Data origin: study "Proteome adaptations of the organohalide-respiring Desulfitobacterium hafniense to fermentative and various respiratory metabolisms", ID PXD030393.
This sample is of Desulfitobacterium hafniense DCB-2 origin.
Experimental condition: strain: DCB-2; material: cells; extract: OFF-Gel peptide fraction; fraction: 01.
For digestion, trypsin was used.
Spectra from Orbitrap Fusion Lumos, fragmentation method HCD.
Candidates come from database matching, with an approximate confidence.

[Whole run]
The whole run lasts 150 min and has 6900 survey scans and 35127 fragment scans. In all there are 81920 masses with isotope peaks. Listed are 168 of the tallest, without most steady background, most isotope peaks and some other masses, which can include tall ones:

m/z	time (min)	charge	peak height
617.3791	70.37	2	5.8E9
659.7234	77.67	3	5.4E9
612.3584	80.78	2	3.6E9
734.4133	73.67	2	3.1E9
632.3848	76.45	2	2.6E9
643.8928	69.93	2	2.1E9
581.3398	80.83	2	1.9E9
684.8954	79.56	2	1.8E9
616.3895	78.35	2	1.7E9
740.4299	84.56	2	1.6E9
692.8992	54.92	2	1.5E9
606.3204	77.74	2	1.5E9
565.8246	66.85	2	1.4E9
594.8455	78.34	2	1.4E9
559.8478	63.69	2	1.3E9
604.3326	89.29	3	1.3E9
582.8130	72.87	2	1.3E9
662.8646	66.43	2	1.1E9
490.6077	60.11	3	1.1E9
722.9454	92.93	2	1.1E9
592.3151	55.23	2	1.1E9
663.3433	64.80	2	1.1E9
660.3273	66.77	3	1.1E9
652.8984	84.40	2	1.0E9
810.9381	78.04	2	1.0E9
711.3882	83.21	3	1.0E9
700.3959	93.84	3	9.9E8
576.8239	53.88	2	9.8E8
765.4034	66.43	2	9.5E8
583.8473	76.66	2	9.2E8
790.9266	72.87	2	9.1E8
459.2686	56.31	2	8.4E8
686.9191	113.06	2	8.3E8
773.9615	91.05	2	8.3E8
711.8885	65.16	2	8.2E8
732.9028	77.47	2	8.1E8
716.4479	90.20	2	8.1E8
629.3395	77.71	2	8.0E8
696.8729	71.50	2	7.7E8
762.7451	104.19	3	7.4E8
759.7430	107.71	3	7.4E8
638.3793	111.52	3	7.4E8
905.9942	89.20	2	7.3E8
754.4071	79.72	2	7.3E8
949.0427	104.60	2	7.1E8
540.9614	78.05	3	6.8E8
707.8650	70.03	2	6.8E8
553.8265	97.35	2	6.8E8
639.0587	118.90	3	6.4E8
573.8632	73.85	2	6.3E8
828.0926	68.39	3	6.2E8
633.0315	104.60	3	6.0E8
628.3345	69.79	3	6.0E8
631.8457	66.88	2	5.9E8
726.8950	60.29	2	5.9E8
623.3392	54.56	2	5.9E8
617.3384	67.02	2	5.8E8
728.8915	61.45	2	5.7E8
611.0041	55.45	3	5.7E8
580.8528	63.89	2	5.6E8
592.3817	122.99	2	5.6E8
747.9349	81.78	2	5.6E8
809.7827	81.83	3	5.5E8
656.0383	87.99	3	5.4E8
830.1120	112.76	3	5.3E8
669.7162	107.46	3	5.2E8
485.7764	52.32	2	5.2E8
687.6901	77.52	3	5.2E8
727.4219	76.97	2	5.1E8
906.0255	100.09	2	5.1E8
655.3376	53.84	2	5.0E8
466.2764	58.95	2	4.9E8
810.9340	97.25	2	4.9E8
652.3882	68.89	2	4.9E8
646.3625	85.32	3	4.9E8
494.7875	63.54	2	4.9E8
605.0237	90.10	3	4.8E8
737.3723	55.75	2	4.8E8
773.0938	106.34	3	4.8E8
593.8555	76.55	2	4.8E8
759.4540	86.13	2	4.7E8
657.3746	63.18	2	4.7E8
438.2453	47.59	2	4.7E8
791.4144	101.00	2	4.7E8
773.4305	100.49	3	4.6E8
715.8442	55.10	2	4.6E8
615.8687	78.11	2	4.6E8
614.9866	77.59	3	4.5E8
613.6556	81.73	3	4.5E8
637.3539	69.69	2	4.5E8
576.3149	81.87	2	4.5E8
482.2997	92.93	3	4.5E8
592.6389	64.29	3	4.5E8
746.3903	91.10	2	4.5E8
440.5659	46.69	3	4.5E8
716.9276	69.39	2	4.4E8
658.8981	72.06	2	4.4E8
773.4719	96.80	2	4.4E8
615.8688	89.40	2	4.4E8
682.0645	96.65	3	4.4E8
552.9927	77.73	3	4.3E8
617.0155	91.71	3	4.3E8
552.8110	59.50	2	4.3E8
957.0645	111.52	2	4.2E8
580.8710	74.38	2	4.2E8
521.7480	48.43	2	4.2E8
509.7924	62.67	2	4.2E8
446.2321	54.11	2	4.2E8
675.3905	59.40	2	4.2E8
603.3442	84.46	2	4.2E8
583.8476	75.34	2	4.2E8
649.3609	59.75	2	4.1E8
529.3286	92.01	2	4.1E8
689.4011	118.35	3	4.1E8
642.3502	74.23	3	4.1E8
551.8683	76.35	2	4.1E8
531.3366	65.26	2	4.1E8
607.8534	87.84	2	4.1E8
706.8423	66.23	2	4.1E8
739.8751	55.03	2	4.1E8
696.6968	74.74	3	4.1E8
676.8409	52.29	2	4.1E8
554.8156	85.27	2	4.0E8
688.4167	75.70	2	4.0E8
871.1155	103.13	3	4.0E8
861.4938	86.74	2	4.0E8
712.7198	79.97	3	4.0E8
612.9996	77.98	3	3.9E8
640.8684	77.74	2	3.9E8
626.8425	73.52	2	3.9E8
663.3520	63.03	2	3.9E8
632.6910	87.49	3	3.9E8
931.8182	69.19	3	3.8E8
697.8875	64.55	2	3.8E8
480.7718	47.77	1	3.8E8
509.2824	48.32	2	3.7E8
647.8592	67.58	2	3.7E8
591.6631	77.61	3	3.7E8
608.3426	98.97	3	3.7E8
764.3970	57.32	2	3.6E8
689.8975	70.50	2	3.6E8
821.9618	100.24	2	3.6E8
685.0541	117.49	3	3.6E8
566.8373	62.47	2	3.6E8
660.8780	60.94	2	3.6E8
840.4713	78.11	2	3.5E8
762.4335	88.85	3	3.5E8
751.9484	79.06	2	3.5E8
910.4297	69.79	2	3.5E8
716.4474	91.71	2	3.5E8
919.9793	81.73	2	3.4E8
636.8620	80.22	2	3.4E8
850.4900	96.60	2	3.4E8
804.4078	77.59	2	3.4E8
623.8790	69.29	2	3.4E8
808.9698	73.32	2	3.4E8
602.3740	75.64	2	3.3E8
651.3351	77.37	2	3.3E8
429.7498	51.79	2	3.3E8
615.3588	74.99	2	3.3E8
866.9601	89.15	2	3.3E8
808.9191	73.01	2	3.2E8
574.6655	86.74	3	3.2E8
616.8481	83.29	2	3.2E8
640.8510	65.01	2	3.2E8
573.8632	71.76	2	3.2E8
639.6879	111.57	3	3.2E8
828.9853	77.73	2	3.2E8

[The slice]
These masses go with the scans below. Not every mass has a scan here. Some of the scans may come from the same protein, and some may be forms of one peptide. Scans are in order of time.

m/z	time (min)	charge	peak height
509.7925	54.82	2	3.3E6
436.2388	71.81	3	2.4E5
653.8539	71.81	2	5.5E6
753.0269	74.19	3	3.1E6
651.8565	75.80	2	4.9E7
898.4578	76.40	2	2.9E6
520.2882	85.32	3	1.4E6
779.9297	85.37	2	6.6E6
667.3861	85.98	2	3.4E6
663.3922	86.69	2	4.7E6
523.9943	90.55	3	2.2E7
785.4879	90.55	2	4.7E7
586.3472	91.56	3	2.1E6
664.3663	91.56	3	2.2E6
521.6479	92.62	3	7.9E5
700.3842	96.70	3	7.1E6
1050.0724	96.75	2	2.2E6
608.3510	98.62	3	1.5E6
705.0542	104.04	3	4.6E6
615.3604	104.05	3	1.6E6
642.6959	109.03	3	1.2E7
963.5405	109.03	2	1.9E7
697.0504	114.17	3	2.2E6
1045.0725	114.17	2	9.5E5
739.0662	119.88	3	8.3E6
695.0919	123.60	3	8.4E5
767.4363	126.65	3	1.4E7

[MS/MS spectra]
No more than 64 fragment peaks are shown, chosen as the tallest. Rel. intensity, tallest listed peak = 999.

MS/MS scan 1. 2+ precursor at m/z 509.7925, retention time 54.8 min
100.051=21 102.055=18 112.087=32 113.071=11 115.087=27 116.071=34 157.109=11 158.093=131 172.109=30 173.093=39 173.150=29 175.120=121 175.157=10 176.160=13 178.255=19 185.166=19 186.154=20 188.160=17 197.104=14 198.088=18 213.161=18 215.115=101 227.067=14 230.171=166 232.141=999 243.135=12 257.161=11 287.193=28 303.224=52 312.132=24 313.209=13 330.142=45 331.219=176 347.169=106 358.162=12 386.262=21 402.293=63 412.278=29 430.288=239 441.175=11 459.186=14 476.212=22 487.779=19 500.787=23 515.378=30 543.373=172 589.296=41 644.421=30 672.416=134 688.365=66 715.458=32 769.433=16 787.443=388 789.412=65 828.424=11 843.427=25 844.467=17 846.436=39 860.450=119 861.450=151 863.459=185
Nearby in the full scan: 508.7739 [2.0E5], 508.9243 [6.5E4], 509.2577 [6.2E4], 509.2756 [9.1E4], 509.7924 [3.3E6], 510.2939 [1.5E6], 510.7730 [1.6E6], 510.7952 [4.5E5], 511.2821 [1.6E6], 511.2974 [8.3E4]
Best candidate: [TMT6plex]-TVIEDGR, probability 0.99
From: Extracellular solute-binding protein family 5 (Dhaf_0035, B8FXZ9)
Peaks accounted for: {"175.120": "y1+", "232.141": "y2+", "347.169": "y3+", "476.212": "y4+", "589.296": "y5+", "688.365": "y6+", "331.219": "b1+", "430.288": "b2+", "543.373": "b3+", "672.416": "b4+", "787.443": "b5+", "844.467": "b6+", "157.109": "y1-H2O+", "158.093": "y1-NH3+", "215.115": "y2-NH3+", "330.142": "y3-NH3+", "459.186": "y4-NH3+", "412.278": "b2-H2O+", "769.433": "b5-H2O+", "303.224": "a1+", "402.293": "a2+", "515.378": "a3+", "644.421": "a4+", "500.787": "precursor-H2O++", "185.166": "int. VI-CO", "213.161": "int. VI", "243.135": "int. IE", "358.162": "int. IED", "102.055": "immonium E", "112.087": "immonium R-NH3", "230.171": "tag ion"}

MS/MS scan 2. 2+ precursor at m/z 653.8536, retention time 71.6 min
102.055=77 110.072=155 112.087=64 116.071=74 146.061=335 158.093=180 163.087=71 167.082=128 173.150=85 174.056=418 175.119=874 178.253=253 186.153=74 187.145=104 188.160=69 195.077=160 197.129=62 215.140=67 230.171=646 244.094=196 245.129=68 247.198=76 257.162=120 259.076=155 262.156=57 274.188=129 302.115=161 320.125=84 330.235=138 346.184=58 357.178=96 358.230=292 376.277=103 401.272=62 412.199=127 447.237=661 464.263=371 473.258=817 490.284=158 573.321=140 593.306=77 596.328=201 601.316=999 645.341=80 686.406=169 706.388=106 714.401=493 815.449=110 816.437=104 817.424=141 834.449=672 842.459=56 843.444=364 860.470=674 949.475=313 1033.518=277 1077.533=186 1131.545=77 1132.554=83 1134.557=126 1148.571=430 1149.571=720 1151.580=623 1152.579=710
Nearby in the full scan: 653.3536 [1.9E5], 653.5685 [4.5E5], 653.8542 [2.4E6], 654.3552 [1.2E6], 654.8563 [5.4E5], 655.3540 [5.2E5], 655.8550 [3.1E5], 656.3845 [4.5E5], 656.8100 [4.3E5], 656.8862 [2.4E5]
Best candidate: [TMT6plex]-QDQIEW[Trp->Kynurenin]VR, probability 0.90
From: Precorrin-3B C17-methyltransferase (Dhaf_1300, B8G238)
Peaks accounted for: {"175.119": "y1+", "274.188": "y2+", "464.263": "y3+", "593.306": "y4+", "706.388": "y5+", "834.449": "y6+", "949.475": "y7+", "358.230": "b1+", "473.258": "b2+", "601.316": "b3+", "714.401": "b4+", "843.444": "b5+", "1033.518": "b6+", "158.093": "y1-NH3+", "257.162": "y2-NH3+", "447.237": "y3-NH3+", "816.437": "y6-H2O+", "817.424": "y6-NH3+", "330.235": "a1+", "573.321": "a3+", "686.406": "a4+", "815.449": "a5+", "645.341": "precursor-NH3++", "244.094": "int. DQ", "302.115": "int. EW[Trp->Kynurenin]-H2O", "320.125": "int. EW[Trp->Kynurenin]", "357.178": "int. DQI", "102.055": "immonium E", "112.087": "immonium R-NH3", "230.171": "tag ion"}

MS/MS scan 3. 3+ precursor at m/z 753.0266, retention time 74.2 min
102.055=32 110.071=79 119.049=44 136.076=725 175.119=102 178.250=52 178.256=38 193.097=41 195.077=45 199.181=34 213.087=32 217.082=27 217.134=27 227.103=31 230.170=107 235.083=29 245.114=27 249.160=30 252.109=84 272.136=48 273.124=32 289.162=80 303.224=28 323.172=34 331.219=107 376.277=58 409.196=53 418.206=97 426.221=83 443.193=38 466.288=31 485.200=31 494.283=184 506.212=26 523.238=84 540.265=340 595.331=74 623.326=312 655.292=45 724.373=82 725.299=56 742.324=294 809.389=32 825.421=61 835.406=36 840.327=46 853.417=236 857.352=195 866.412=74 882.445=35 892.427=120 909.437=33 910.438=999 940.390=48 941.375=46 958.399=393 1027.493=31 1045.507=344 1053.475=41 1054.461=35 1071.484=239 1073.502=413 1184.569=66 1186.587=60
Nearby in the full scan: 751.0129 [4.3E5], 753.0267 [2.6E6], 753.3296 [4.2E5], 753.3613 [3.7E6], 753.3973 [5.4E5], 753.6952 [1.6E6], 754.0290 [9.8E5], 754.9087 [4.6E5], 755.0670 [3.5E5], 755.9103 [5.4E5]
Best candidate: [TMT6plex]-TYEETGYLLTDSDNHNR, probability 0.99
From: Uncharacterized protein (Dhaf_0630, B8FV50)
Peaks accounted for: {"175.119": "y1+", "289.162": "y2+", "426.221": "y3+", "540.265": "y4+", "655.292": "y5+", "742.324": "y6+", "857.352": "y7+", "958.399": "y8+", "1071.484": "y9+", "1184.569": "y10+", "331.219": "b1+", "494.283": "b2+", "623.326": "b3+", "853.417": "b5+", "910.438": "b6+", "1073.502": "b7+", "1186.587": "b8+", "272.136": "y2-NH3+", "409.196": "y3-NH3+", "523.238": "y4-NH3+", "725.299": "y6-NH3+", "840.327": "y7-NH3+", "940.390": "y8-H2O+", "941.375": "y8-NH3+", "1053.475": "y9-H2O+", "1054.461": "y9-NH3+", "835.406": "b5-H2O+", "892.427": "b6-H2O+", "303.224": "a1+", "466.288": "a2+", "595.331": "a3+", "825.421": "a5+", "882.445": "a6+", "1045.507": "a7+", "217.082": "int. TD", "252.109": "int. NH", "102.055": "immonium E", "110.071": "immonium H", "136.076": "immonium Y", "230.170": "tag ion"}

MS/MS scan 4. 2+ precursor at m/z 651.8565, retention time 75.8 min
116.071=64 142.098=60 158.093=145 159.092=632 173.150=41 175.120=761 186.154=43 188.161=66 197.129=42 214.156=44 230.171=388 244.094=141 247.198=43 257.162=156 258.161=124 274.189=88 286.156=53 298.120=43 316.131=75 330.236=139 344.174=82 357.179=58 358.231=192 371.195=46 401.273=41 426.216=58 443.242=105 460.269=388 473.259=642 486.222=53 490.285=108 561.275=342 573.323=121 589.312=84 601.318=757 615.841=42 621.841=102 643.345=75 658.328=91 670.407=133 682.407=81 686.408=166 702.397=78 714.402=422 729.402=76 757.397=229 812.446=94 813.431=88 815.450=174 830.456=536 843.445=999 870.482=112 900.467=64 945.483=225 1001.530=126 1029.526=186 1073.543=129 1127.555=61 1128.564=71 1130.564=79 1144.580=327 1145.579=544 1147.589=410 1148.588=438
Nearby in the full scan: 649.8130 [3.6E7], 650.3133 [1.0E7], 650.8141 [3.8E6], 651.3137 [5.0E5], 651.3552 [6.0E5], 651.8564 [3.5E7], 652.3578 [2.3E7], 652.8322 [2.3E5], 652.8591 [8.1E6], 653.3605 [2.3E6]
Relative to scan 2, this peptide measures about 3.99 Da lighter. Shared peaks include that scan's b1+, b2+, b3+, b4+, b5+, y1+ and y2+. Moved by the same mass: that scan's b6+ to 1029.526, y3+ to 460.269, y4+ to 589.312, y5+ to 702.397, y6+ to 830.456.
Best candidate: [TMT6plex]-QDQIEWVR, probability 0.99
From: Precorrin-3B C17-methyltransferase (Dhaf_1300, B8G238)
Peaks accounted for: {"175.120": "y1+", "274.189": "y2+", "460.269": "y3+", "589.312": "y4+", "702.397": "y5+", "830.456": "y6+", "945.483": "y7+", "358.231": "b1+", "473.259": "b2+", "601.318": "b3+", "714.402": "b4+", "843.445": "b5+", "1029.526": "b6+", "158.093": "y1-NH3+", "257.162": "y2-NH3+", "443.242": "y3-NH3+", "286.156": "y4-H2O++", "812.446": "y6-H2O+", "813.431": "y6-NH3+", "330.236": "a1+", "573.323": "a3+", "686.408": "a4+", "815.450": "a5+", "1001.530": "a6+", "643.345": "precursor-NH3++", "244.094": "int. DQ", "298.120": "int. EW-H2O", "316.131": "int. EW", "357.179": "int. DQI", "371.195": "int. QIE", "486.222": "int. DQIE", "159.092": "immonium W", "230.171": "tag ion"}

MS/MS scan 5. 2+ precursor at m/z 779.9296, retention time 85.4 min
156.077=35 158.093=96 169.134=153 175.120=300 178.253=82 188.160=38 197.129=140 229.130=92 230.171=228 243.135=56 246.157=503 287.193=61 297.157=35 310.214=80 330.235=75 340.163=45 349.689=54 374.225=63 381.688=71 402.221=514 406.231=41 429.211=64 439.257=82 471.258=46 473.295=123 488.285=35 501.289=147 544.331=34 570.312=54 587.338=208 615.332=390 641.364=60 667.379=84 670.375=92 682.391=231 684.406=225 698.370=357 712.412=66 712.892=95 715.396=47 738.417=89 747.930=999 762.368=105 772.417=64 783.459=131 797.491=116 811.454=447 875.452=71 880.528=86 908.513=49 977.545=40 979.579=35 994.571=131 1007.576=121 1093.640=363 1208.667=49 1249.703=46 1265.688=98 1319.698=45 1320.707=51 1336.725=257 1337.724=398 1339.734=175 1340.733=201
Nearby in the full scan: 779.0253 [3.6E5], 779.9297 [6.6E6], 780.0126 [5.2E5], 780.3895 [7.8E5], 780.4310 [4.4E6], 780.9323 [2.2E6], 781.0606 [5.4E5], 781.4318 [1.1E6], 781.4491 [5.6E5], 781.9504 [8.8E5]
Best candidate: [TMT6plex]-GDVNM[Oxidation]LPVLEAR, probability 0.99
From: ABC transporter related (Dhaf_4923, B8G0I1)
Peaks accounted for: {"175.120": "y1+", "246.157": "y2+", "488.285": "y4+", "684.406": "y6+", "797.491": "y7+", "287.193": "b1+", "402.221": "b2+", "501.289": "b3+", "615.332": "b4+", "762.368": "b5+", "875.452": "b6+", "158.093": "y1-NH3+", "229.130": "y2-NH3+", "471.258": "y4-NH3+", "667.379": "y6-NH3+", "880.528": "y8-CH4SO+", "994.571": "y9-CH4SO+", "1093.640": "y10-CH4SO+", "570.312": "y10-H2O++", "1208.667": "y11-CH4SO+", "698.370": "b5-CH4SO+", "811.454": "b6-CH4SO+", "908.513": "b7-CH4SO+", "1007.576": "b8-CH4SO+", "1249.703": "b10-CH4SO+", "374.225": "a2+", "473.295": "a3+", "587.338": "a4+", "747.930": "precursor-CH4SO++", "310.214": "int. LPV", "439.257": "int. PVLE", "230.171": "tag ion"}

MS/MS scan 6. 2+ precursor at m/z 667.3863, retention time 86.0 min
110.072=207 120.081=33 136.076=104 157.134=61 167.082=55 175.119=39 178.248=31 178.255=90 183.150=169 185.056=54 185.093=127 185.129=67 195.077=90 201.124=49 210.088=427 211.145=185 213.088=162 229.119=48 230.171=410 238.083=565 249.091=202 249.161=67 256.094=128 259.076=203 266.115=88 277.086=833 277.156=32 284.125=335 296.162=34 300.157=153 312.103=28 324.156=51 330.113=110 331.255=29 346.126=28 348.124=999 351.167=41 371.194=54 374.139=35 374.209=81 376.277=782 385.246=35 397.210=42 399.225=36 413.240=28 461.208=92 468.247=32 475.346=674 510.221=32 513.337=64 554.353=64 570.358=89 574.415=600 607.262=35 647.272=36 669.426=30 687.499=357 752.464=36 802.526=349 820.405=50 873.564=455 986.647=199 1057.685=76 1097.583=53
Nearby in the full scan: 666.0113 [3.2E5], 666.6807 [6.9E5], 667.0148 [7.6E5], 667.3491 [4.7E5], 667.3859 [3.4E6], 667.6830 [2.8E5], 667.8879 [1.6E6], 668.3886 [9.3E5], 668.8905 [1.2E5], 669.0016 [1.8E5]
Best candidate: M[Oxidation]EALADIVVK[TMT6plex], probability 0.99
From: Phage holin family protein (Dhaf_1040, B8FZM6)
Peaks accounted for: {"376.277": "y1+", "475.346": "y2+", "574.415": "y3+", "687.499": "y4+", "802.526": "y5+", "873.564": "y6+", "986.647": "y7+", "1057.685": "y8+", "277.086": "b2+", "348.124": "b3+", "461.208": "b4+", "647.272": "b6+", "213.088": "b2-CH4SO+", "259.076": "b2-H2O+", "284.125": "b3-CH4SO+", "330.113": "b3-H2O+", "397.210": "b4-CH4SO+", "468.247": "b5-CH4SO+", "249.091": "a2+", "157.134": "int. AL-CO", "185.129": "int. AL", "201.124": "int. DI-CO", "229.119": "int. DI", "300.157": "int. LAD", "371.194": "int. ALAD", "399.225": "int. ADIV", "413.240": "int. LADI", "230.171": "tag ion"}

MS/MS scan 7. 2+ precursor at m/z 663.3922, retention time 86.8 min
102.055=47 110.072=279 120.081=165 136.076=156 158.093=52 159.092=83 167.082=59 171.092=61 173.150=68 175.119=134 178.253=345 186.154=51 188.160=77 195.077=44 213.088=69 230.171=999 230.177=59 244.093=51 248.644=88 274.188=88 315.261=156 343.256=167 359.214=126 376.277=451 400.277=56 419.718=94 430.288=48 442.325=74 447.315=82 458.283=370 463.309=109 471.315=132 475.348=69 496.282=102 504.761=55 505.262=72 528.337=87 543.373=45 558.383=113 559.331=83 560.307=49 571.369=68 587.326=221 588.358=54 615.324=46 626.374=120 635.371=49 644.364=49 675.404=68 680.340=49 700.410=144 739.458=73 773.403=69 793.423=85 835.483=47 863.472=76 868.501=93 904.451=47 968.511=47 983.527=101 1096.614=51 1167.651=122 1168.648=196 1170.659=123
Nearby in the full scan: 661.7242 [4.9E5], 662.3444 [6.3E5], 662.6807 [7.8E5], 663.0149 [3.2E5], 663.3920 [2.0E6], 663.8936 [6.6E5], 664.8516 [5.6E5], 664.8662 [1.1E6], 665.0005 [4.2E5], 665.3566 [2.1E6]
Best candidate: [TMT6plex]-LDELYSK[TMT6plex], probability 0.99
From: Uncharacterized protein (Dhaf_0630, B8FV50)
Peaks accounted for: {"376.277": "y1+", "463.309": "y2+", "626.374": "y3+", "739.458": "y4+", "868.501": "y5+", "983.527": "y6+", "343.256": "b1+", "458.283": "b2+", "587.326": "b3+", "700.410": "b4+", "863.472": "b5+", "315.261": "a1+", "430.288": "a2+", "559.331": "a3+", "835.483": "a5+", "102.055": "immonium E", "136.076": "immonium Y", "230.171": "tag ion"}

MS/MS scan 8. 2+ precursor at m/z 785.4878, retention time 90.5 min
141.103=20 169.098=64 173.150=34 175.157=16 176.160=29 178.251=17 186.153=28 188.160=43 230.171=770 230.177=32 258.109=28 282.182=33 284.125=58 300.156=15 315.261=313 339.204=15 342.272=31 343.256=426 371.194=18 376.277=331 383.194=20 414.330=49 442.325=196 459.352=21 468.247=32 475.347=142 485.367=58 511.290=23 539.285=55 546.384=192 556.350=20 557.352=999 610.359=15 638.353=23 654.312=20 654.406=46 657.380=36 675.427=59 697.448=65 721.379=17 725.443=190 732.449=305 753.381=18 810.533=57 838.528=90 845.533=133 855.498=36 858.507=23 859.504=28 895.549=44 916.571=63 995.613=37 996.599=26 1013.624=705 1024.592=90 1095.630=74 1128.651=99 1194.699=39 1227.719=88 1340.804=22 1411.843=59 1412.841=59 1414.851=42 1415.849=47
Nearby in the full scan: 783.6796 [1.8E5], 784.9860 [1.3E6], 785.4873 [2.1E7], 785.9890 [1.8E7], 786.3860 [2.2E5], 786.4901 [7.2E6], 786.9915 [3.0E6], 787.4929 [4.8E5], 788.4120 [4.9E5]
Best candidate: [TMT6plex]-IVDPAIGEAVK[TMT6plex], probability 0.99
From: Band 7 protein (Dhaf_0815, B8FWZ2)
Peaks accounted for: {"376.277": "y1+", "475.347": "y2+", "546.384": "y3+", "675.427": "y4+", "732.449": "y5+", "845.533": "y6+", "916.571": "y7+", "1013.624": "y8+", "1128.651": "y9+", "1227.719": "y10+", "343.256": "b1+", "442.325": "b2+", "557.352": "b3+", "654.406": "b4+", "725.443": "b5+", "838.528": "b6+", "895.549": "b7+", "1024.592": "b8+", "1095.630": "b9+", "1194.699": "b10+", "995.613": "y8-H2O+", "996.599": "y8-NH3+", "315.261": "a1+", "414.330": "a2+", "697.448": "a5+", "810.533": "a6+", "141.103": "int. PA-CO", "169.098": "int. PA", "258.109": "int. GEA", "282.182": "int. PAI", "284.125": "int. DPA", "300.156": "int. IGE", "339.204": "int. PAIG", "371.194": "int. AIGE", "383.194": "int. VDPA", "468.247": "int. PAIGE", "539.285": "int. PAIGEA", "230.171": "tag ion"}

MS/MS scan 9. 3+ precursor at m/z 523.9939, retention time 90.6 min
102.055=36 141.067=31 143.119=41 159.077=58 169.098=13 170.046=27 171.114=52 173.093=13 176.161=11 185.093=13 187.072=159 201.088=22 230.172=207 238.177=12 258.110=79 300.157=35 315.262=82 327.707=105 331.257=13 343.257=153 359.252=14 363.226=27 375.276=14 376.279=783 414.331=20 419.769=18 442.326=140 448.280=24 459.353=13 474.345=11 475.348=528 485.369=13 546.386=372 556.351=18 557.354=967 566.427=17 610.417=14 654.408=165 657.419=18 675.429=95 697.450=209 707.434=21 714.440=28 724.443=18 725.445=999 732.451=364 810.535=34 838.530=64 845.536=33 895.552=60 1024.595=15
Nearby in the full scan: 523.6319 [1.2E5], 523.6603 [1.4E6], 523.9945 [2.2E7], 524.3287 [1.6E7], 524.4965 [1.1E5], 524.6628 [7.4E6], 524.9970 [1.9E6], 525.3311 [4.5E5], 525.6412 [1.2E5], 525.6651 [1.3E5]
The same neutral mass as scan 8, in a different charge state and at about the same time. The peaks in common include that scan's b7+, b8+, y1+, y2+, y3+, y4+, y5+ and y6+.
Best candidate: [TMT6plex]-IVDPAIGEAVK[TMT6plex], probability 0.99
From: Band 7 protein (Dhaf_0815, B8FWZ2)
Peaks accounted for: {"376.279": "y1+", "475.348": "y2+", "238.177": "y2++", "546.386": "y3+", "675.429": "y4+", "732.451": "y5+", "845.536": "y6+", "343.257": "b1+", "442.326": "b2+", "557.354": "b3+", "654.408": "b4+", "725.445": "b5+", "838.530": "b6+", "895.552": "b7+", "1024.595": "b8+", "359.252": "y1-NH3+", "657.419": "y4-H2O+", "714.440": "y5-H2O+", "707.434": "b5-H2O+", "315.262": "a1+", "414.331": "a2+", "697.450": "a5+", "810.535": "a6+", "143.119": "int. IG-CO", "159.077": "int. GE-CO", "169.098": "int. PA", "171.114": "int. IG", "173.093": "int. EA-CO", "187.072": "int. GE", "201.088": "int. EA", "258.110": "int. GEA", "300.157": "int. IGE", "102.055": "immonium E", "230.172": "tag ion"}

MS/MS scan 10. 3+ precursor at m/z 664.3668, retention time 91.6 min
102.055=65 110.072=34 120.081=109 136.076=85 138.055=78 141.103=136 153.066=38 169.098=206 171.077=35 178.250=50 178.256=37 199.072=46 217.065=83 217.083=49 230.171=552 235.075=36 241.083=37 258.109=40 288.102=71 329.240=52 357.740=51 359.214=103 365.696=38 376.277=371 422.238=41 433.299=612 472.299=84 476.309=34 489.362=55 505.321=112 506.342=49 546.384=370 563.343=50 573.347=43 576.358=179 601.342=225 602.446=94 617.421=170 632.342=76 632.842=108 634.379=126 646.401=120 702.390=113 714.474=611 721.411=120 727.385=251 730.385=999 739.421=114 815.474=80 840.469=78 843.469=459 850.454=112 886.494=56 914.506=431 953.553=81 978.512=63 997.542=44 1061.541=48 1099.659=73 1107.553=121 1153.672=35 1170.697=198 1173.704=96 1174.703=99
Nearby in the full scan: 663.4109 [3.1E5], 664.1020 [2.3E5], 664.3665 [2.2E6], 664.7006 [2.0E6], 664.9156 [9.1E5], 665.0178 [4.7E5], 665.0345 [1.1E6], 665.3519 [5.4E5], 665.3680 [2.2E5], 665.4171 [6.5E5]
Best candidate: [TMT6plex]-ELEEIAM[Oxidation]SEPAIGK[TMT6plex], probability 0.99
From: Transposase (Dhaf_4711, B8FXV5)
Peaks accounted for: {"376.277": "y1+", "433.299": "y2+", "546.384": "y3+", "617.421": "y4+", "714.474": "y5+", "357.740": "y5++", "359.214": "b1+", "472.299": "b2+", "601.342": "b3+", "730.385": "b4+", "843.469": "b5+", "914.506": "b6+", "1061.541": "b7+", "997.542": "b7-CH4SO+", "573.347": "a3+", "702.390": "a4+", "815.474": "a5+", "141.103": "int. PA-CO", "169.098": "int. PA", "199.072": "int. SE-H2O", "217.065": "int. M[Oxidation]S-H2O", "217.083": "int. SE", "235.075": "int. M[Oxidation]S", "102.055": "immonium E", "230.171": "tag ion"}

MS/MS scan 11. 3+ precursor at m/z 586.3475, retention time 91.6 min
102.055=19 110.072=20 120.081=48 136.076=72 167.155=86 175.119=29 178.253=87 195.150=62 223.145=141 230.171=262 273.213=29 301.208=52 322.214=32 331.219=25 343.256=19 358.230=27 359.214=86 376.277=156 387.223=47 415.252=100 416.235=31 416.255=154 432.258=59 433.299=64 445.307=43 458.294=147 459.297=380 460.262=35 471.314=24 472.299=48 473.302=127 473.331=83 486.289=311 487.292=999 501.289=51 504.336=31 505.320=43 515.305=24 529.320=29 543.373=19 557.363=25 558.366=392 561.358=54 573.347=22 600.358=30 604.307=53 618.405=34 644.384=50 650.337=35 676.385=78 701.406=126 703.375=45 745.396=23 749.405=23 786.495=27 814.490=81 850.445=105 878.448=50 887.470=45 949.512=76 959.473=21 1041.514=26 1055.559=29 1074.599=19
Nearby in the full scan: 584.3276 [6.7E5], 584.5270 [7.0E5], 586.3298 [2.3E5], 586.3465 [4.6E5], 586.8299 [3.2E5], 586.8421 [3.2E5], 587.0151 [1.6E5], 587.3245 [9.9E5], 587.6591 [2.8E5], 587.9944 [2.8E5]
Best candidate: [TMT6plex]-TEIAGLIGPN[Deamidated]GAGK[TMT6plex], probability 0.90
From: ABC transporter related (Dhaf_4923, B8G0I1)
Peaks accounted for: {"376.277": "y1+", "433.299": "y2+", "504.336": "y3+", "561.358": "y4+", "676.385": "y5+", "387.223": "y6++", "331.219": "b1+", "460.262": "b2+", "573.347": "b3+", "644.384": "b4+", "701.406": "b5+", "814.490": "b6+", "786.495": "a6+", "102.055": "immonium E", "230.171": "tag ion"}

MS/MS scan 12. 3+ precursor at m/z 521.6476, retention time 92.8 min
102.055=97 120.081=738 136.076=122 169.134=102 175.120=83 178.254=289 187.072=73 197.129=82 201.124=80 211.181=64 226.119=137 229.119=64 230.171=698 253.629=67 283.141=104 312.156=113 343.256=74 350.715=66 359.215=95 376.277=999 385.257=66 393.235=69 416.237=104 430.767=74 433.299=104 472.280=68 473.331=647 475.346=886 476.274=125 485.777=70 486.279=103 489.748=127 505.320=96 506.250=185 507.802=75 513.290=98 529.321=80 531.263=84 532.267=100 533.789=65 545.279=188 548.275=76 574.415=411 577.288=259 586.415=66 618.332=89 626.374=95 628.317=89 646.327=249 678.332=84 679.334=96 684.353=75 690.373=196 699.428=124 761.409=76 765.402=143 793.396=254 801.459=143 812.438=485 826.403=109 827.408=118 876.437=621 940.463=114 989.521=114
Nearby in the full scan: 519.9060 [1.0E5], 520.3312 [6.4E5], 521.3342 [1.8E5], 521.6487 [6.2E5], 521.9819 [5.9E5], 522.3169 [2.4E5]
Relative to scan 6, this peptide measures about 229.16 Da heavier. Recurring here: scan 6's y1+, y2+ and y3+. Shifted by that mass: scan 6's b2+ to 506.250, b3+ to 577.288, b4+ to 690.373, b6+ to 876.437.
Best candidate: [TMT6plex]-M[Oxidation]EALADIVVK[TMT6plex], probability 0.98
From: Phage holin family protein (Dhaf_1040, B8FZM6)
Peaks accounted for: {"376.277": "y1+", "475.346": "y2+", "574.415": "y3+", "506.250": "b2+", "577.288": "b3+", "690.373": "b4+", "761.409": "b5+", "876.437": "b6+", "989.521": "b7+", "513.290": "b3-CH4SO+", "626.374": "b4-CH4SO+", "812.438": "b6-CH4SO+", "102.055": "immonium E", "230.171": "tag ion"}

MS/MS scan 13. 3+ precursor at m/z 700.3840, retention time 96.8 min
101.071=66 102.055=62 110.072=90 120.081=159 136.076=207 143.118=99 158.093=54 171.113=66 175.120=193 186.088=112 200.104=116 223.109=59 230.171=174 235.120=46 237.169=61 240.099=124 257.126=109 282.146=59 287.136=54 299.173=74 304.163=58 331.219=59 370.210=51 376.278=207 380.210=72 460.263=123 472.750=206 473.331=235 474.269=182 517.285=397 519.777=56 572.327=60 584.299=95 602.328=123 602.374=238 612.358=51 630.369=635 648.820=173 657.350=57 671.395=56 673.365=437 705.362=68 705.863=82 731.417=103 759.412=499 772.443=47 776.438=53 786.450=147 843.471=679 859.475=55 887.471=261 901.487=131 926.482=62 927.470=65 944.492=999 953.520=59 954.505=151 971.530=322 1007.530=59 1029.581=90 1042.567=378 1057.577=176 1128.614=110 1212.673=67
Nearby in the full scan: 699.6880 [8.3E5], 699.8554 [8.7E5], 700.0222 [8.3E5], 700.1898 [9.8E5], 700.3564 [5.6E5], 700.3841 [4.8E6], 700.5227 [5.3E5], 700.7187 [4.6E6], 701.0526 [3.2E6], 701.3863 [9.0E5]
Best candidate: [TMT6plex]-TEGIEQGLAQGIAQGIER, probability 0.99
From: Transposase (Dhaf_4711, B8FXV5)
Peaks accounted for: {"175.120": "y1+", "304.163": "y2+", "474.269": "y4+", "602.328": "y5+", "673.365": "y6+", "786.450": "y7+", "843.471": "y8+", "971.530": "y9+", "1042.567": "y10+", "1212.673": "y12+", "331.219": "b1+", "460.263": "b2+", "517.285": "b3+", "630.369": "b4+", "759.412": "b5+", "887.471": "b6+", "944.492": "b7+", "1057.577": "b8+", "1128.614": "b9+", "158.093": "y1-NH3+", "287.136": "y2-NH3+", "953.520": "y9-H2O+", "954.505": "y9-NH3+", "612.358": "b4-H2O+", "926.482": "b7-H2O+", "927.470": "b7-NH3+", "602.374": "a4+", "731.417": "a5+", "859.475": "a6+", "1029.581": "a8+", "143.118": "int. GI-CO", "171.113": "int. GI", "186.088": "int. QG", "200.104": "int. AQ", "257.126": "int. AQG", "299.173": "int. QGL", "370.210": "int. QGLA", "101.071": "immonium Q", "102.055": "immonium E", "230.171": "tag ion"}

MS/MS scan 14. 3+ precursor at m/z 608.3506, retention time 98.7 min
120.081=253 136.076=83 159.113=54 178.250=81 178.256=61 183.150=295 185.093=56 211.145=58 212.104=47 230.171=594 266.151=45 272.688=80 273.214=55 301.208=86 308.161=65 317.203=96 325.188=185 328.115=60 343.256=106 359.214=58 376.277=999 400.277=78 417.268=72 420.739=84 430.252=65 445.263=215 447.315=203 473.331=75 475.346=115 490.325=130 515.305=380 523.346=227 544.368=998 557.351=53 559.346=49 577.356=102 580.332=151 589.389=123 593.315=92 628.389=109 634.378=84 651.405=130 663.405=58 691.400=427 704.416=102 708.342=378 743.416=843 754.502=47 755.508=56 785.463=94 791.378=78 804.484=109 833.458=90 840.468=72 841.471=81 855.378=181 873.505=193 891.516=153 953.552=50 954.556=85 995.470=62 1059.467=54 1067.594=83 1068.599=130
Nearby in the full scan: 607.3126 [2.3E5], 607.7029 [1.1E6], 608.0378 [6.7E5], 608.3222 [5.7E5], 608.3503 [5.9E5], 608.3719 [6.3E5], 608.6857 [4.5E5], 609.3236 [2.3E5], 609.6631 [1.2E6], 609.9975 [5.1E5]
Best candidate: [TMT6plex]-LFSNLSVEDNVK[TMT6plex], probability 0.99
From: ABC transporter related (Dhaf_4923, B8G0I1)
Peaks accounted for: {"376.277": "y1+", "475.346": "y2+", "589.389": "y3+", "704.416": "y4+", "833.458": "y5+", "343.256": "b1+", "490.325": "b2+", "577.356": "b3+", "691.400": "b4+", "804.484": "b5+", "891.516": "b6+", "559.346": "b3-H2O+", "873.505": "b6-H2O+", "663.405": "a4+", "120.081": "immonium F", "230.171": "tag ion"}
Probable co-eluting peptide: [TMT6plex]-AVDIDPINPIPAK[TMT6plex] (3+), giving b2+ 400.277, y2+ 447.315, b3+ 515.305, y3+ 544.368, b4+ 628.389, b5+ 743.416, y5+ 754.502, b6+ 840.468, b7+ 953.552, b8+ 1067.594

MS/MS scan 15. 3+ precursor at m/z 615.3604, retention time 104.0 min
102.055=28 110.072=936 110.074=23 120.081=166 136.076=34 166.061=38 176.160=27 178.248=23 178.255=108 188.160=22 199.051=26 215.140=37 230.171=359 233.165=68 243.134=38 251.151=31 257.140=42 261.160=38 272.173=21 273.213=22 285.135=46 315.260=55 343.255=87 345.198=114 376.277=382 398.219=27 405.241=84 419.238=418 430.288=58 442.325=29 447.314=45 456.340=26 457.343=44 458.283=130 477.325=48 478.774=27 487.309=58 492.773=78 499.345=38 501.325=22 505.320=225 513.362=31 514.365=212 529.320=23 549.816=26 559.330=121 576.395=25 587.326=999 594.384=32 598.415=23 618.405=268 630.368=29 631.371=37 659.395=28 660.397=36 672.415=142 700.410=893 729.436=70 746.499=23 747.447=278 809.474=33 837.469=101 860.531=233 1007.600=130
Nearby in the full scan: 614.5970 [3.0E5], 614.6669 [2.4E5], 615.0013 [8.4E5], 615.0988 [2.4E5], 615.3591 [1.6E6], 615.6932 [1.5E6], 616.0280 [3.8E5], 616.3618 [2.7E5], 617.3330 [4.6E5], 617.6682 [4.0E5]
Best candidate: [TMT6plex]-DLEIHFLELEK[TMT6plex], probability 0.99
From: Transposase (Dhaf_4711, B8FXV5)
Peaks accounted for: {"376.277": "y1+", "505.320": "y2+", "618.405": "y3+", "747.447": "y4+", "860.531": "y5+", "1007.600": "y6+", "345.198": "b1+", "458.283": "b2+", "587.326": "b3+", "700.410": "b4+", "837.469": "b5+", "419.238": "b5++", "492.773": "b6++", "487.309": "y2-H2O+", "729.436": "y4-H2O+", "430.288": "a2+", "559.330": "a3+", "672.415": "a4+", "809.474": "a5+", "215.140": "int. LE-CO", "233.165": "int. FL-CO", "243.134": "int. LE", "251.151": "int. IH", "257.140": "int. HF-CO", "261.160": "int. FL", "285.135": "int. HF", "398.219": "int. IHF", "102.055": "immonium E", "110.072": "immonium H", "120.081": "immonium F", "230.171": "tag ion"}

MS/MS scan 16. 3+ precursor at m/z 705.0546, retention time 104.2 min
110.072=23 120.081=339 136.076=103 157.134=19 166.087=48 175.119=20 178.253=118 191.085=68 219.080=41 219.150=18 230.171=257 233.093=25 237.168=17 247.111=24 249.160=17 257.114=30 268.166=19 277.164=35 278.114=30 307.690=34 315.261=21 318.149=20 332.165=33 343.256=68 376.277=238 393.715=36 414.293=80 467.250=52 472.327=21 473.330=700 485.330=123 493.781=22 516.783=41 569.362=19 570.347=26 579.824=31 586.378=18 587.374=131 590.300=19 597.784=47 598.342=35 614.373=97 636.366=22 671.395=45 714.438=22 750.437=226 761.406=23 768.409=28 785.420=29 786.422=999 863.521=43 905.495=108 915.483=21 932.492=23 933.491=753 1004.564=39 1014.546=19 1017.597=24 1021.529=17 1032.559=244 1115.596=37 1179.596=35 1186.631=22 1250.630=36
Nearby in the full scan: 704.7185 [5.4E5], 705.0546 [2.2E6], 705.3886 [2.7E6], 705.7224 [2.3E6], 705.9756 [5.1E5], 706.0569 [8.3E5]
Best candidate: [TMT6plex]-LAAEGDFVM[Oxidation]AIYNPK[TMT6plex], probability 0.99
From: Precorrin-3B C17-methyltransferase (Dhaf_1300, B8G238)
Peaks accounted for: {"376.277": "y1+", "473.330": "y2+", "237.168": "y2++", "587.374": "y3+", "750.437": "y4+", "863.521": "y5+", "343.256": "b1+", "414.293": "b2+", "485.330": "b3+", "614.373": "b4+", "671.395": "b5+", "786.422": "b6+", "933.491": "b7+", "1032.559": "b8+", "1179.596": "b9+", "1250.630": "b10+", "569.362": "y3-H2O+", "570.347": "y3-NH3+", "1017.597": "y7-CH4SO+", "768.409": "b6-H2O+", "915.483": "b7-H2O+", "1014.546": "b8-H2O+", "1115.596": "b9-CH4SO+", "1186.631": "b10-CH4SO+", "315.261": "a1+", "586.378": "a4+", "905.495": "a7+", "1004.564": "a8+", "191.085": "int. M[Oxidation]A-CO", "219.080": "int. M[Oxidation]A", "247.111": "int. VM[Oxidation]", "278.114": "int. YN", "318.149": "int. VM[Oxidation]A", "332.165": "int. M[Oxidation]AI", "120.081": "immonium F", "136.076": "immonium Y", "230.171": "tag ion"}

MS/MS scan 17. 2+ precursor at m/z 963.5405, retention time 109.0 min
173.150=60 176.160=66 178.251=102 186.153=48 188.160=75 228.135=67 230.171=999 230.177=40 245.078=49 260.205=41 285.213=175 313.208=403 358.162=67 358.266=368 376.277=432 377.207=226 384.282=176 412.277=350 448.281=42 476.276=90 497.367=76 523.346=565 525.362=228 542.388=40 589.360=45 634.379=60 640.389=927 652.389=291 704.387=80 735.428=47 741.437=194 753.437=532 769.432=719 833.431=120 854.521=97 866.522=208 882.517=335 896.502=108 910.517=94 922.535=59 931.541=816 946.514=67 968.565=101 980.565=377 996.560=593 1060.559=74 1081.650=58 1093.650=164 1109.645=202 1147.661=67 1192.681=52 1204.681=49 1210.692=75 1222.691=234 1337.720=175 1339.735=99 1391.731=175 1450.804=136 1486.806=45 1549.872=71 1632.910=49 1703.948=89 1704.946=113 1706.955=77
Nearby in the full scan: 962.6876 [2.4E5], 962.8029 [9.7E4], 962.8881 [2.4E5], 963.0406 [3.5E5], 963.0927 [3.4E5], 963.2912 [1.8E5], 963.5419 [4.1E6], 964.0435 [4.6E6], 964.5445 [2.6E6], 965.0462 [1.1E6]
Best candidate: [TMT6plex]-M[Oxidation]VLDEINITEFK[TMT6plex], probability 0.99
From: Band 7 protein (Dhaf_0815, B8FWZ2)
Peaks accounted for: {"376.277": "y1+", "523.346": "y2+", "652.389": "y3+", "753.437": "y4+", "866.522": "y5+", "980.565": "y6+", "1093.650": "y7+", "1222.691": "y8+", "1337.720": "y9+", "1450.804": "y10+", "1549.872": "y11+", "377.207": "b1+", "476.276": "b2+", "589.360": "b3+", "704.387": "b4+", "833.431": "b5+", "946.514": "b6+", "1060.559": "b7+", "358.266": "y1-H2O+", "634.379": "y3-H2O+", "735.428": "y4-H2O+", "1204.681": "y8-H2O+", "412.277": "b2-CH4SO+", "525.362": "b3-CH4SO+", "640.389": "b4-CH4SO+", "769.432": "b5-CH4SO+", "882.517": "b6-CH4SO+", "996.560": "b7-CH4SO+", "1109.645": "b8-CH4SO+", "1210.692": "b9-CH4SO+", "1339.735": "b10-CH4SO+", "1486.806": "b11-CH4SO+", "448.281": "a2+", "931.541": "precursor-CH4SO++", "358.162": "int. LDE", "230.171": "tag ion"}

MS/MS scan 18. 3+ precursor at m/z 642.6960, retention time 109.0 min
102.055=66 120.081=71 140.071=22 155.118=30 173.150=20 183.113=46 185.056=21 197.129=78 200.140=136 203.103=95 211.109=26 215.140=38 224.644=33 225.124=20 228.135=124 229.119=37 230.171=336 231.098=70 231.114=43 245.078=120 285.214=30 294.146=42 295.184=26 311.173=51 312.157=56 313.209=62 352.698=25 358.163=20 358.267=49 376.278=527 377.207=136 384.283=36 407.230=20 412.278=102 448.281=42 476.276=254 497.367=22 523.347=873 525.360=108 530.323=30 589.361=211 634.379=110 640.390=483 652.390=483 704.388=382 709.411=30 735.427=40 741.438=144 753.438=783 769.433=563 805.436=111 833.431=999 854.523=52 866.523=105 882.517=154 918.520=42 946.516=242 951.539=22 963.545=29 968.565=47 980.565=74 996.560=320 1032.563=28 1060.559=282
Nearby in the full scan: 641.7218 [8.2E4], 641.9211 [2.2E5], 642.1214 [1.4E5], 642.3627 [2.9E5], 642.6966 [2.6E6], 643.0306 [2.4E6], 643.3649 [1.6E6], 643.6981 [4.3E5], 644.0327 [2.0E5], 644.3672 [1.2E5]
Same neutral mass as scan 17, in a different charge state and at about the same time. Recurring here: scan 17's b6+, b7+, y1+, y2+, y3+, y4+, y5+ and y6+.
Best candidate: [TMT6plex]-M[Oxidation]VLDEINITEFK[TMT6plex], probability 0.99
From: Band 7 protein (Dhaf_0815, B8FWZ2)
Peaks accounted for: {"376.278": "y1+", "523.347": "y2+", "652.390": "y3+", "753.438": "y4+", "866.523": "y5+", "980.565": "y6+", "377.207": "b1+", "476.276": "b2+", "589.361": "b3+", "704.388": "b4+", "833.431": "b5+", "946.516": "b6+", "1060.559": "b7+", "358.267": "y1-H2O+", "634.379": "y3-H2O+", "735.427": "y4-H2O+", "963.545": "y6-NH3+", "412.278": "b2-CH4SO+", "525.360": "b3-CH4SO+", "640.390": "b4-CH4SO+", "769.433": "b5-CH4SO+", "882.517": "b6-CH4SO+", "996.560": "b7-CH4SO+", "448.281": "a2+", "805.436": "a5+", "918.520": "a6+", "1032.563": "a7+", "197.129": "int. IT-H2O", "200.140": "int. IN-CO", "203.103": "int. TE-CO", "215.140": "int. IT", "228.135": "int. IN", "229.119": "int. LD", "231.098": "int. TE", "245.078": "int. DE", "358.163": "int. LDE", "102.055": "immonium E", "120.081": "immonium F", "230.171": "tag ion"}

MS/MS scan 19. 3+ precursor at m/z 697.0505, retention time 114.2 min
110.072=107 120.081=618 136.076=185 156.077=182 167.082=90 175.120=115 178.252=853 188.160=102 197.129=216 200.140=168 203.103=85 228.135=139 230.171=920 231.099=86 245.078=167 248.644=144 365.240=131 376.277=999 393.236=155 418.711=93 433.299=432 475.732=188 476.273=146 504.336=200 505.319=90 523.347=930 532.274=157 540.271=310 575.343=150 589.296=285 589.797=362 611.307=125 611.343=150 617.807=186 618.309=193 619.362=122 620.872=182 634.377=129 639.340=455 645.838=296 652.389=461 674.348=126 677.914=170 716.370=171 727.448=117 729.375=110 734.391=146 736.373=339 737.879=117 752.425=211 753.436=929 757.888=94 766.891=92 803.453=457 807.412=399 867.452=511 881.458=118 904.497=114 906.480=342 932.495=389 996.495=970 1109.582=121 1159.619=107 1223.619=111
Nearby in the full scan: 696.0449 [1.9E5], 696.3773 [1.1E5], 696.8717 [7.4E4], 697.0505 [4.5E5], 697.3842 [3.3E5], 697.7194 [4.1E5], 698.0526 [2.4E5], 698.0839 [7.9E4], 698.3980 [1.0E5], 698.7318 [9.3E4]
Relative to scan 17, the neutral mass is about 163.06 Da heavier. Recurring here: scan 17's y1+, y2+, y3+ and y4+. Shifted by that mass: scan 17's b1+ to 540.271 (b2+ here), b2+ to 639.340 (b3+ here), b3+ to 752.425 (b4+ here), b4+ to 867.452 (b5+ here), b5+ to 996.495 (b6+ here).
Best candidate: [TMT6plex]-YM[Oxidation]VLDEINITEFK[TMT6plex], probability 0.99
From: Band 7 protein (Dhaf_0815, B8FWZ2)
Peaks accounted for: {"376.277": "y1+", "523.347": "y2+", "652.389": "y3+", "753.436": "y4+", "393.236": "b1+", "540.271": "b2+", "639.340": "b3+", "752.425": "b4+", "867.452": "b5+", "996.495": "b6+", "1109.582": "b7+", "1223.619": "b8+", "634.377": "y3-H2O+", "476.273": "b2-CH4SO+", "575.343": "b3-CH4SO+", "803.453": "b5-CH4SO+", "932.495": "b6-CH4SO+", "1159.619": "b8-CH4SO+", "365.240": "a1+", "611.343": "a3+", "200.140": "int. IN-CO", "203.103": "int. TE-CO", "228.135": "int. IN", "231.099": "int. TE", "245.078": "int. DE", "120.081": "immonium F", "136.076": "immonium Y", "230.171": "tag ion"}

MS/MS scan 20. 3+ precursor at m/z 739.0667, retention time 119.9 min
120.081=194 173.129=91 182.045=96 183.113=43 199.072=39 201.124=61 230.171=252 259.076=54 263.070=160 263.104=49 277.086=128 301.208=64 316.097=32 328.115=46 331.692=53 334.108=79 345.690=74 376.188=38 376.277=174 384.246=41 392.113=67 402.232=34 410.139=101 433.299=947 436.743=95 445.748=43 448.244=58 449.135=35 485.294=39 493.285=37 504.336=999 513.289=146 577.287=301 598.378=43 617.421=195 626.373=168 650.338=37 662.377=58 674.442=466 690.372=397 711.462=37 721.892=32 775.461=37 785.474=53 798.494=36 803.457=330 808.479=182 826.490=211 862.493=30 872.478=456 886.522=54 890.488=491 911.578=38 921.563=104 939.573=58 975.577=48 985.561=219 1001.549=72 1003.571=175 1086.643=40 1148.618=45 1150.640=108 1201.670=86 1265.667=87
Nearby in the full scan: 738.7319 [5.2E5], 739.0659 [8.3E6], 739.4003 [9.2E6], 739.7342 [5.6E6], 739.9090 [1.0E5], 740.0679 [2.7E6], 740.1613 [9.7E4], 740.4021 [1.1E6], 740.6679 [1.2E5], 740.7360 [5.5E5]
Best candidate: [TMT6plex]-AM[Oxidation]ELLSIFDM[Oxidation]EGLAGK[TMT6plex], probability 0.99
From: ABC transporter related (Dhaf_4923, B8G0I1)
Peaks accounted for: {"376.277": "y1+", "433.299": "y2+", "504.336": "y3+", "617.421": "y4+", "674.442": "y5+", "301.208": "b1+", "448.244": "b2+", "577.287": "b3+", "690.372": "b4+", "803.457": "b5+", "890.488": "b6+", "1003.571": "b7+", "1150.640": "b8+", "1265.667": "b9+", "785.474": "y6-H2O+", "886.522": "y7-CH4SO+", "1001.549": "y8-CH4SO+", "1148.618": "y9-CH4SO+", "384.246": "b2-CH4SO+", "513.289": "b3-CH4SO+", "626.373": "b4-CH4SO+", "826.490": "b6-CH4SO+", "872.478": "b6-H2O+", "939.573": "b7-CH4SO+", "985.561": "b7-H2O+", "1086.643": "b8-CH4SO+", "1201.670": "b9-CH4SO+", "662.377": "a4+", "775.461": "a5+", "862.493": "a6+", "975.577": "a7+", "173.129": "int. LS-CO", "183.113": "int. LS-H2O", "201.124": "int. LS", "259.076": "int. M[Oxidation]E-H2O", "263.070": "int. DM[Oxidation]", "263.104": "int. FD", "277.086": "int. M[Oxidation]E", "316.097": "int. M[Oxidation]EG-H2O", "334.108": "int. M[Oxidation]EG", "376.188": "int. IFD", "392.113": "int. DM[Oxidation]E", "410.139": "int. FDM[Oxidation]", "449.135": "int. DM[Oxidation]EG", "120.081": "immonium F", "230.171": "tag ion"}

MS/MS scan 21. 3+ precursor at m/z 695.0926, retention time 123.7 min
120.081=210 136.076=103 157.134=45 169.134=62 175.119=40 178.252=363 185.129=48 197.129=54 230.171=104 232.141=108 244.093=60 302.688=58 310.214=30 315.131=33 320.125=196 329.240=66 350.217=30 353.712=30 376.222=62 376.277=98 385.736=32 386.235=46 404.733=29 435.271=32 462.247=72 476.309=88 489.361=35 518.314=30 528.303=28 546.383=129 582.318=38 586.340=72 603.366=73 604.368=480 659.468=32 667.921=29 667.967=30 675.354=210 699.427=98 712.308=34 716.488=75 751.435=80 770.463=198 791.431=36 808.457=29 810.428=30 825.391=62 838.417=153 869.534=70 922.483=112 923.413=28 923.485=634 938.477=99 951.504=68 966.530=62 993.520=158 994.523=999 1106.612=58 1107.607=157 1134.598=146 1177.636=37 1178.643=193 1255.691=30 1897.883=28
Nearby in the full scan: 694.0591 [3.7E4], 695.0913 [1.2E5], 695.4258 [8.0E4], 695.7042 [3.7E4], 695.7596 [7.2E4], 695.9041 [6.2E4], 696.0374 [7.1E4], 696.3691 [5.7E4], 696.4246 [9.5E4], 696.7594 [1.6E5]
Best candidate: [TMT6plex]-GDIALAVADQALGLGIK[TMT6plex], probability 0.90
From: Extracellular solute-binding protein family 5 (Dhaf_0035, B8FXZ9)
Peaks accounted for: {"376.277": "y1+", "489.361": "y2+", "546.383": "y3+", "659.468": "y4+", "716.488": "y5+", "586.340": "b4+", "699.427": "b5+", "770.463": "b6+", "869.534": "b7+", "230.171": "tag ion"}

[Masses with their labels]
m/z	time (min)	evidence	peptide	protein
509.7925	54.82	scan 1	[TMT6plex]-TVIEDGR	Extracellular solute-binding protein family 5 (B8FXZ9)
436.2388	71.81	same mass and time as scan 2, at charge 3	[TMT6plex]-QDQIEW[Trp->Kynurenin]VR	Precorrin-3B C17-methyltransferase (B8G238)
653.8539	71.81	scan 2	[TMT6plex]-QDQIEW[Trp->Kynurenin]VR	Precorrin-3B C17-methyltransferase (B8G238)
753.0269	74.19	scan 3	[TMT6plex]-TYEETGYLLTDSDNHNR	Uncharacterized protein (B8FV50)
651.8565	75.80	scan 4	[TMT6plex]-QDQIEWVR	Precorrin-3B C17-methyltransferase (B8G238)
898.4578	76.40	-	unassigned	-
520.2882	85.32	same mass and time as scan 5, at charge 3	[TMT6plex]-GDVNM[Oxidation]LPVLEAR	ABC transporter related (B8G0I1)
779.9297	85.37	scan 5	[TMT6plex]-GDVNM[Oxidation]LPVLEAR	ABC transporter related (B8G0I1)
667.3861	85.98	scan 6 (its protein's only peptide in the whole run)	M[Oxidation]EALADIVVK[TMT6plex]	Phage holin family protein (B8FZM6) (rests on one peptide)
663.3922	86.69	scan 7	[TMT6plex]-LDELYSK[TMT6plex]	Uncharacterized protein (B8FV50)
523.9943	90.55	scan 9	[TMT6plex]-IVDPAIGEAVK[TMT6plex]	Band 7 protein (B8FWZ2)
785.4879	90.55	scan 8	[TMT6plex]-IVDPAIGEAVK[TMT6plex]	Band 7 protein (B8FWZ2)
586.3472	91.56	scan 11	[TMT6plex]-TEIAGLIGPN[Deamidated]GAGK[TMT6plex]	ABC transporter related (B8G0I1)
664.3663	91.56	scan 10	[TMT6plex]-ELEEIAM[Oxidation]SEPAIGK[TMT6plex]	Transposase (B8FXV5)
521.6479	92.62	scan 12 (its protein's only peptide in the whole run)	[TMT6plex]-M[Oxidation]EALADIVVK[TMT6plex]	Phage holin family protein (B8FZM6) (rests on one peptide)
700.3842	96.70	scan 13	[TMT6plex]-TEGIEQGLAQGIAQGIER	Transposase (B8FXV5)
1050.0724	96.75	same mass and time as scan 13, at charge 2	[TMT6plex]-TEGIEQGLAQGIAQGIER	Transposase (B8FXV5)
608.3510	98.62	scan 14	[TMT6plex]-LFSNLSVEDNVK[TMT6plex]	ABC transporter related (B8G0I1)
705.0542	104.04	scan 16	[TMT6plex]-LAAEGDFVM[Oxidation]AIYNPK[TMT6plex]	Precorrin-3B C17-methyltransferase (B8G238)
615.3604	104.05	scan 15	[TMT6plex]-DLEIHFLELEK[TMT6plex]	Transposase (B8FXV5)
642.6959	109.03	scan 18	[TMT6plex]-M[Oxidation]VLDEINITEFK[TMT6plex]	Band 7 protein (B8FWZ2)
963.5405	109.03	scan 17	[TMT6plex]-M[Oxidation]VLDEINITEFK[TMT6plex]	Band 7 protein (B8FWZ2)
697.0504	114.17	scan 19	[TMT6plex]-YM[Oxidation]VLDEINITEFK[TMT6plex]	Band 7 protein (B8FWZ2)
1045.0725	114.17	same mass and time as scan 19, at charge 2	[TMT6plex]-YM[Oxidation]VLDEINITEFK[TMT6plex]	Band 7 protein (B8FWZ2)
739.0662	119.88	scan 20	[TMT6plex]-AM[Oxidation]ELLSIFDM[Oxidation]EGLAGK[TMT6plex]	ABC transporter related (B8G0I1)
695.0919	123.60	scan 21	[TMT6plex]-GDIALAVADQALGLGIK[TMT6plex]	Extracellular solute-binding protein family 5 (B8FXZ9)
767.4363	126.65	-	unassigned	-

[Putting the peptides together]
- Scans 1 and 21: 2 peptides of Extracellular solute-binding protein family 5 (Dhaf_0035, B8FXZ9). These scans cover residues 343-349 and 392-408 of its 546 residues.
- Scans 2, 4 and 16: 2 peptides of Precorrin-3B C17-methyltransferase (Dhaf_1300, B8G238). These scans cover residues 160-174 and 179-186 of its 253 residues.
- Scans 3 and 7: 2 peptides of Uncharacterized protein (Dhaf_0630, B8FV50). These scans cover residues 97-113 and 274-280 of its 339 residues.
- Scans 5, 11, 14 and 20: 4 peptides of ABC transporter related (Dhaf_4923, B8G0I1). These scans cover residues 4-15, 37-50, 97-108 and 140-155 of its 264 residues.
- Scans 8, 9, 17, 18 and 19: 3 peptides of Band 7 protein (Dhaf_0815, B8FWZ2). These scans cover residues 127-137 and 171-183 of its 278 residues.
- Scans 10, 13 and 15: 3 peptides of Transposase (Dhaf_4711, B8FXV5). These scans cover residues 151-161, 187-200 and 237-254 of its 293 residues.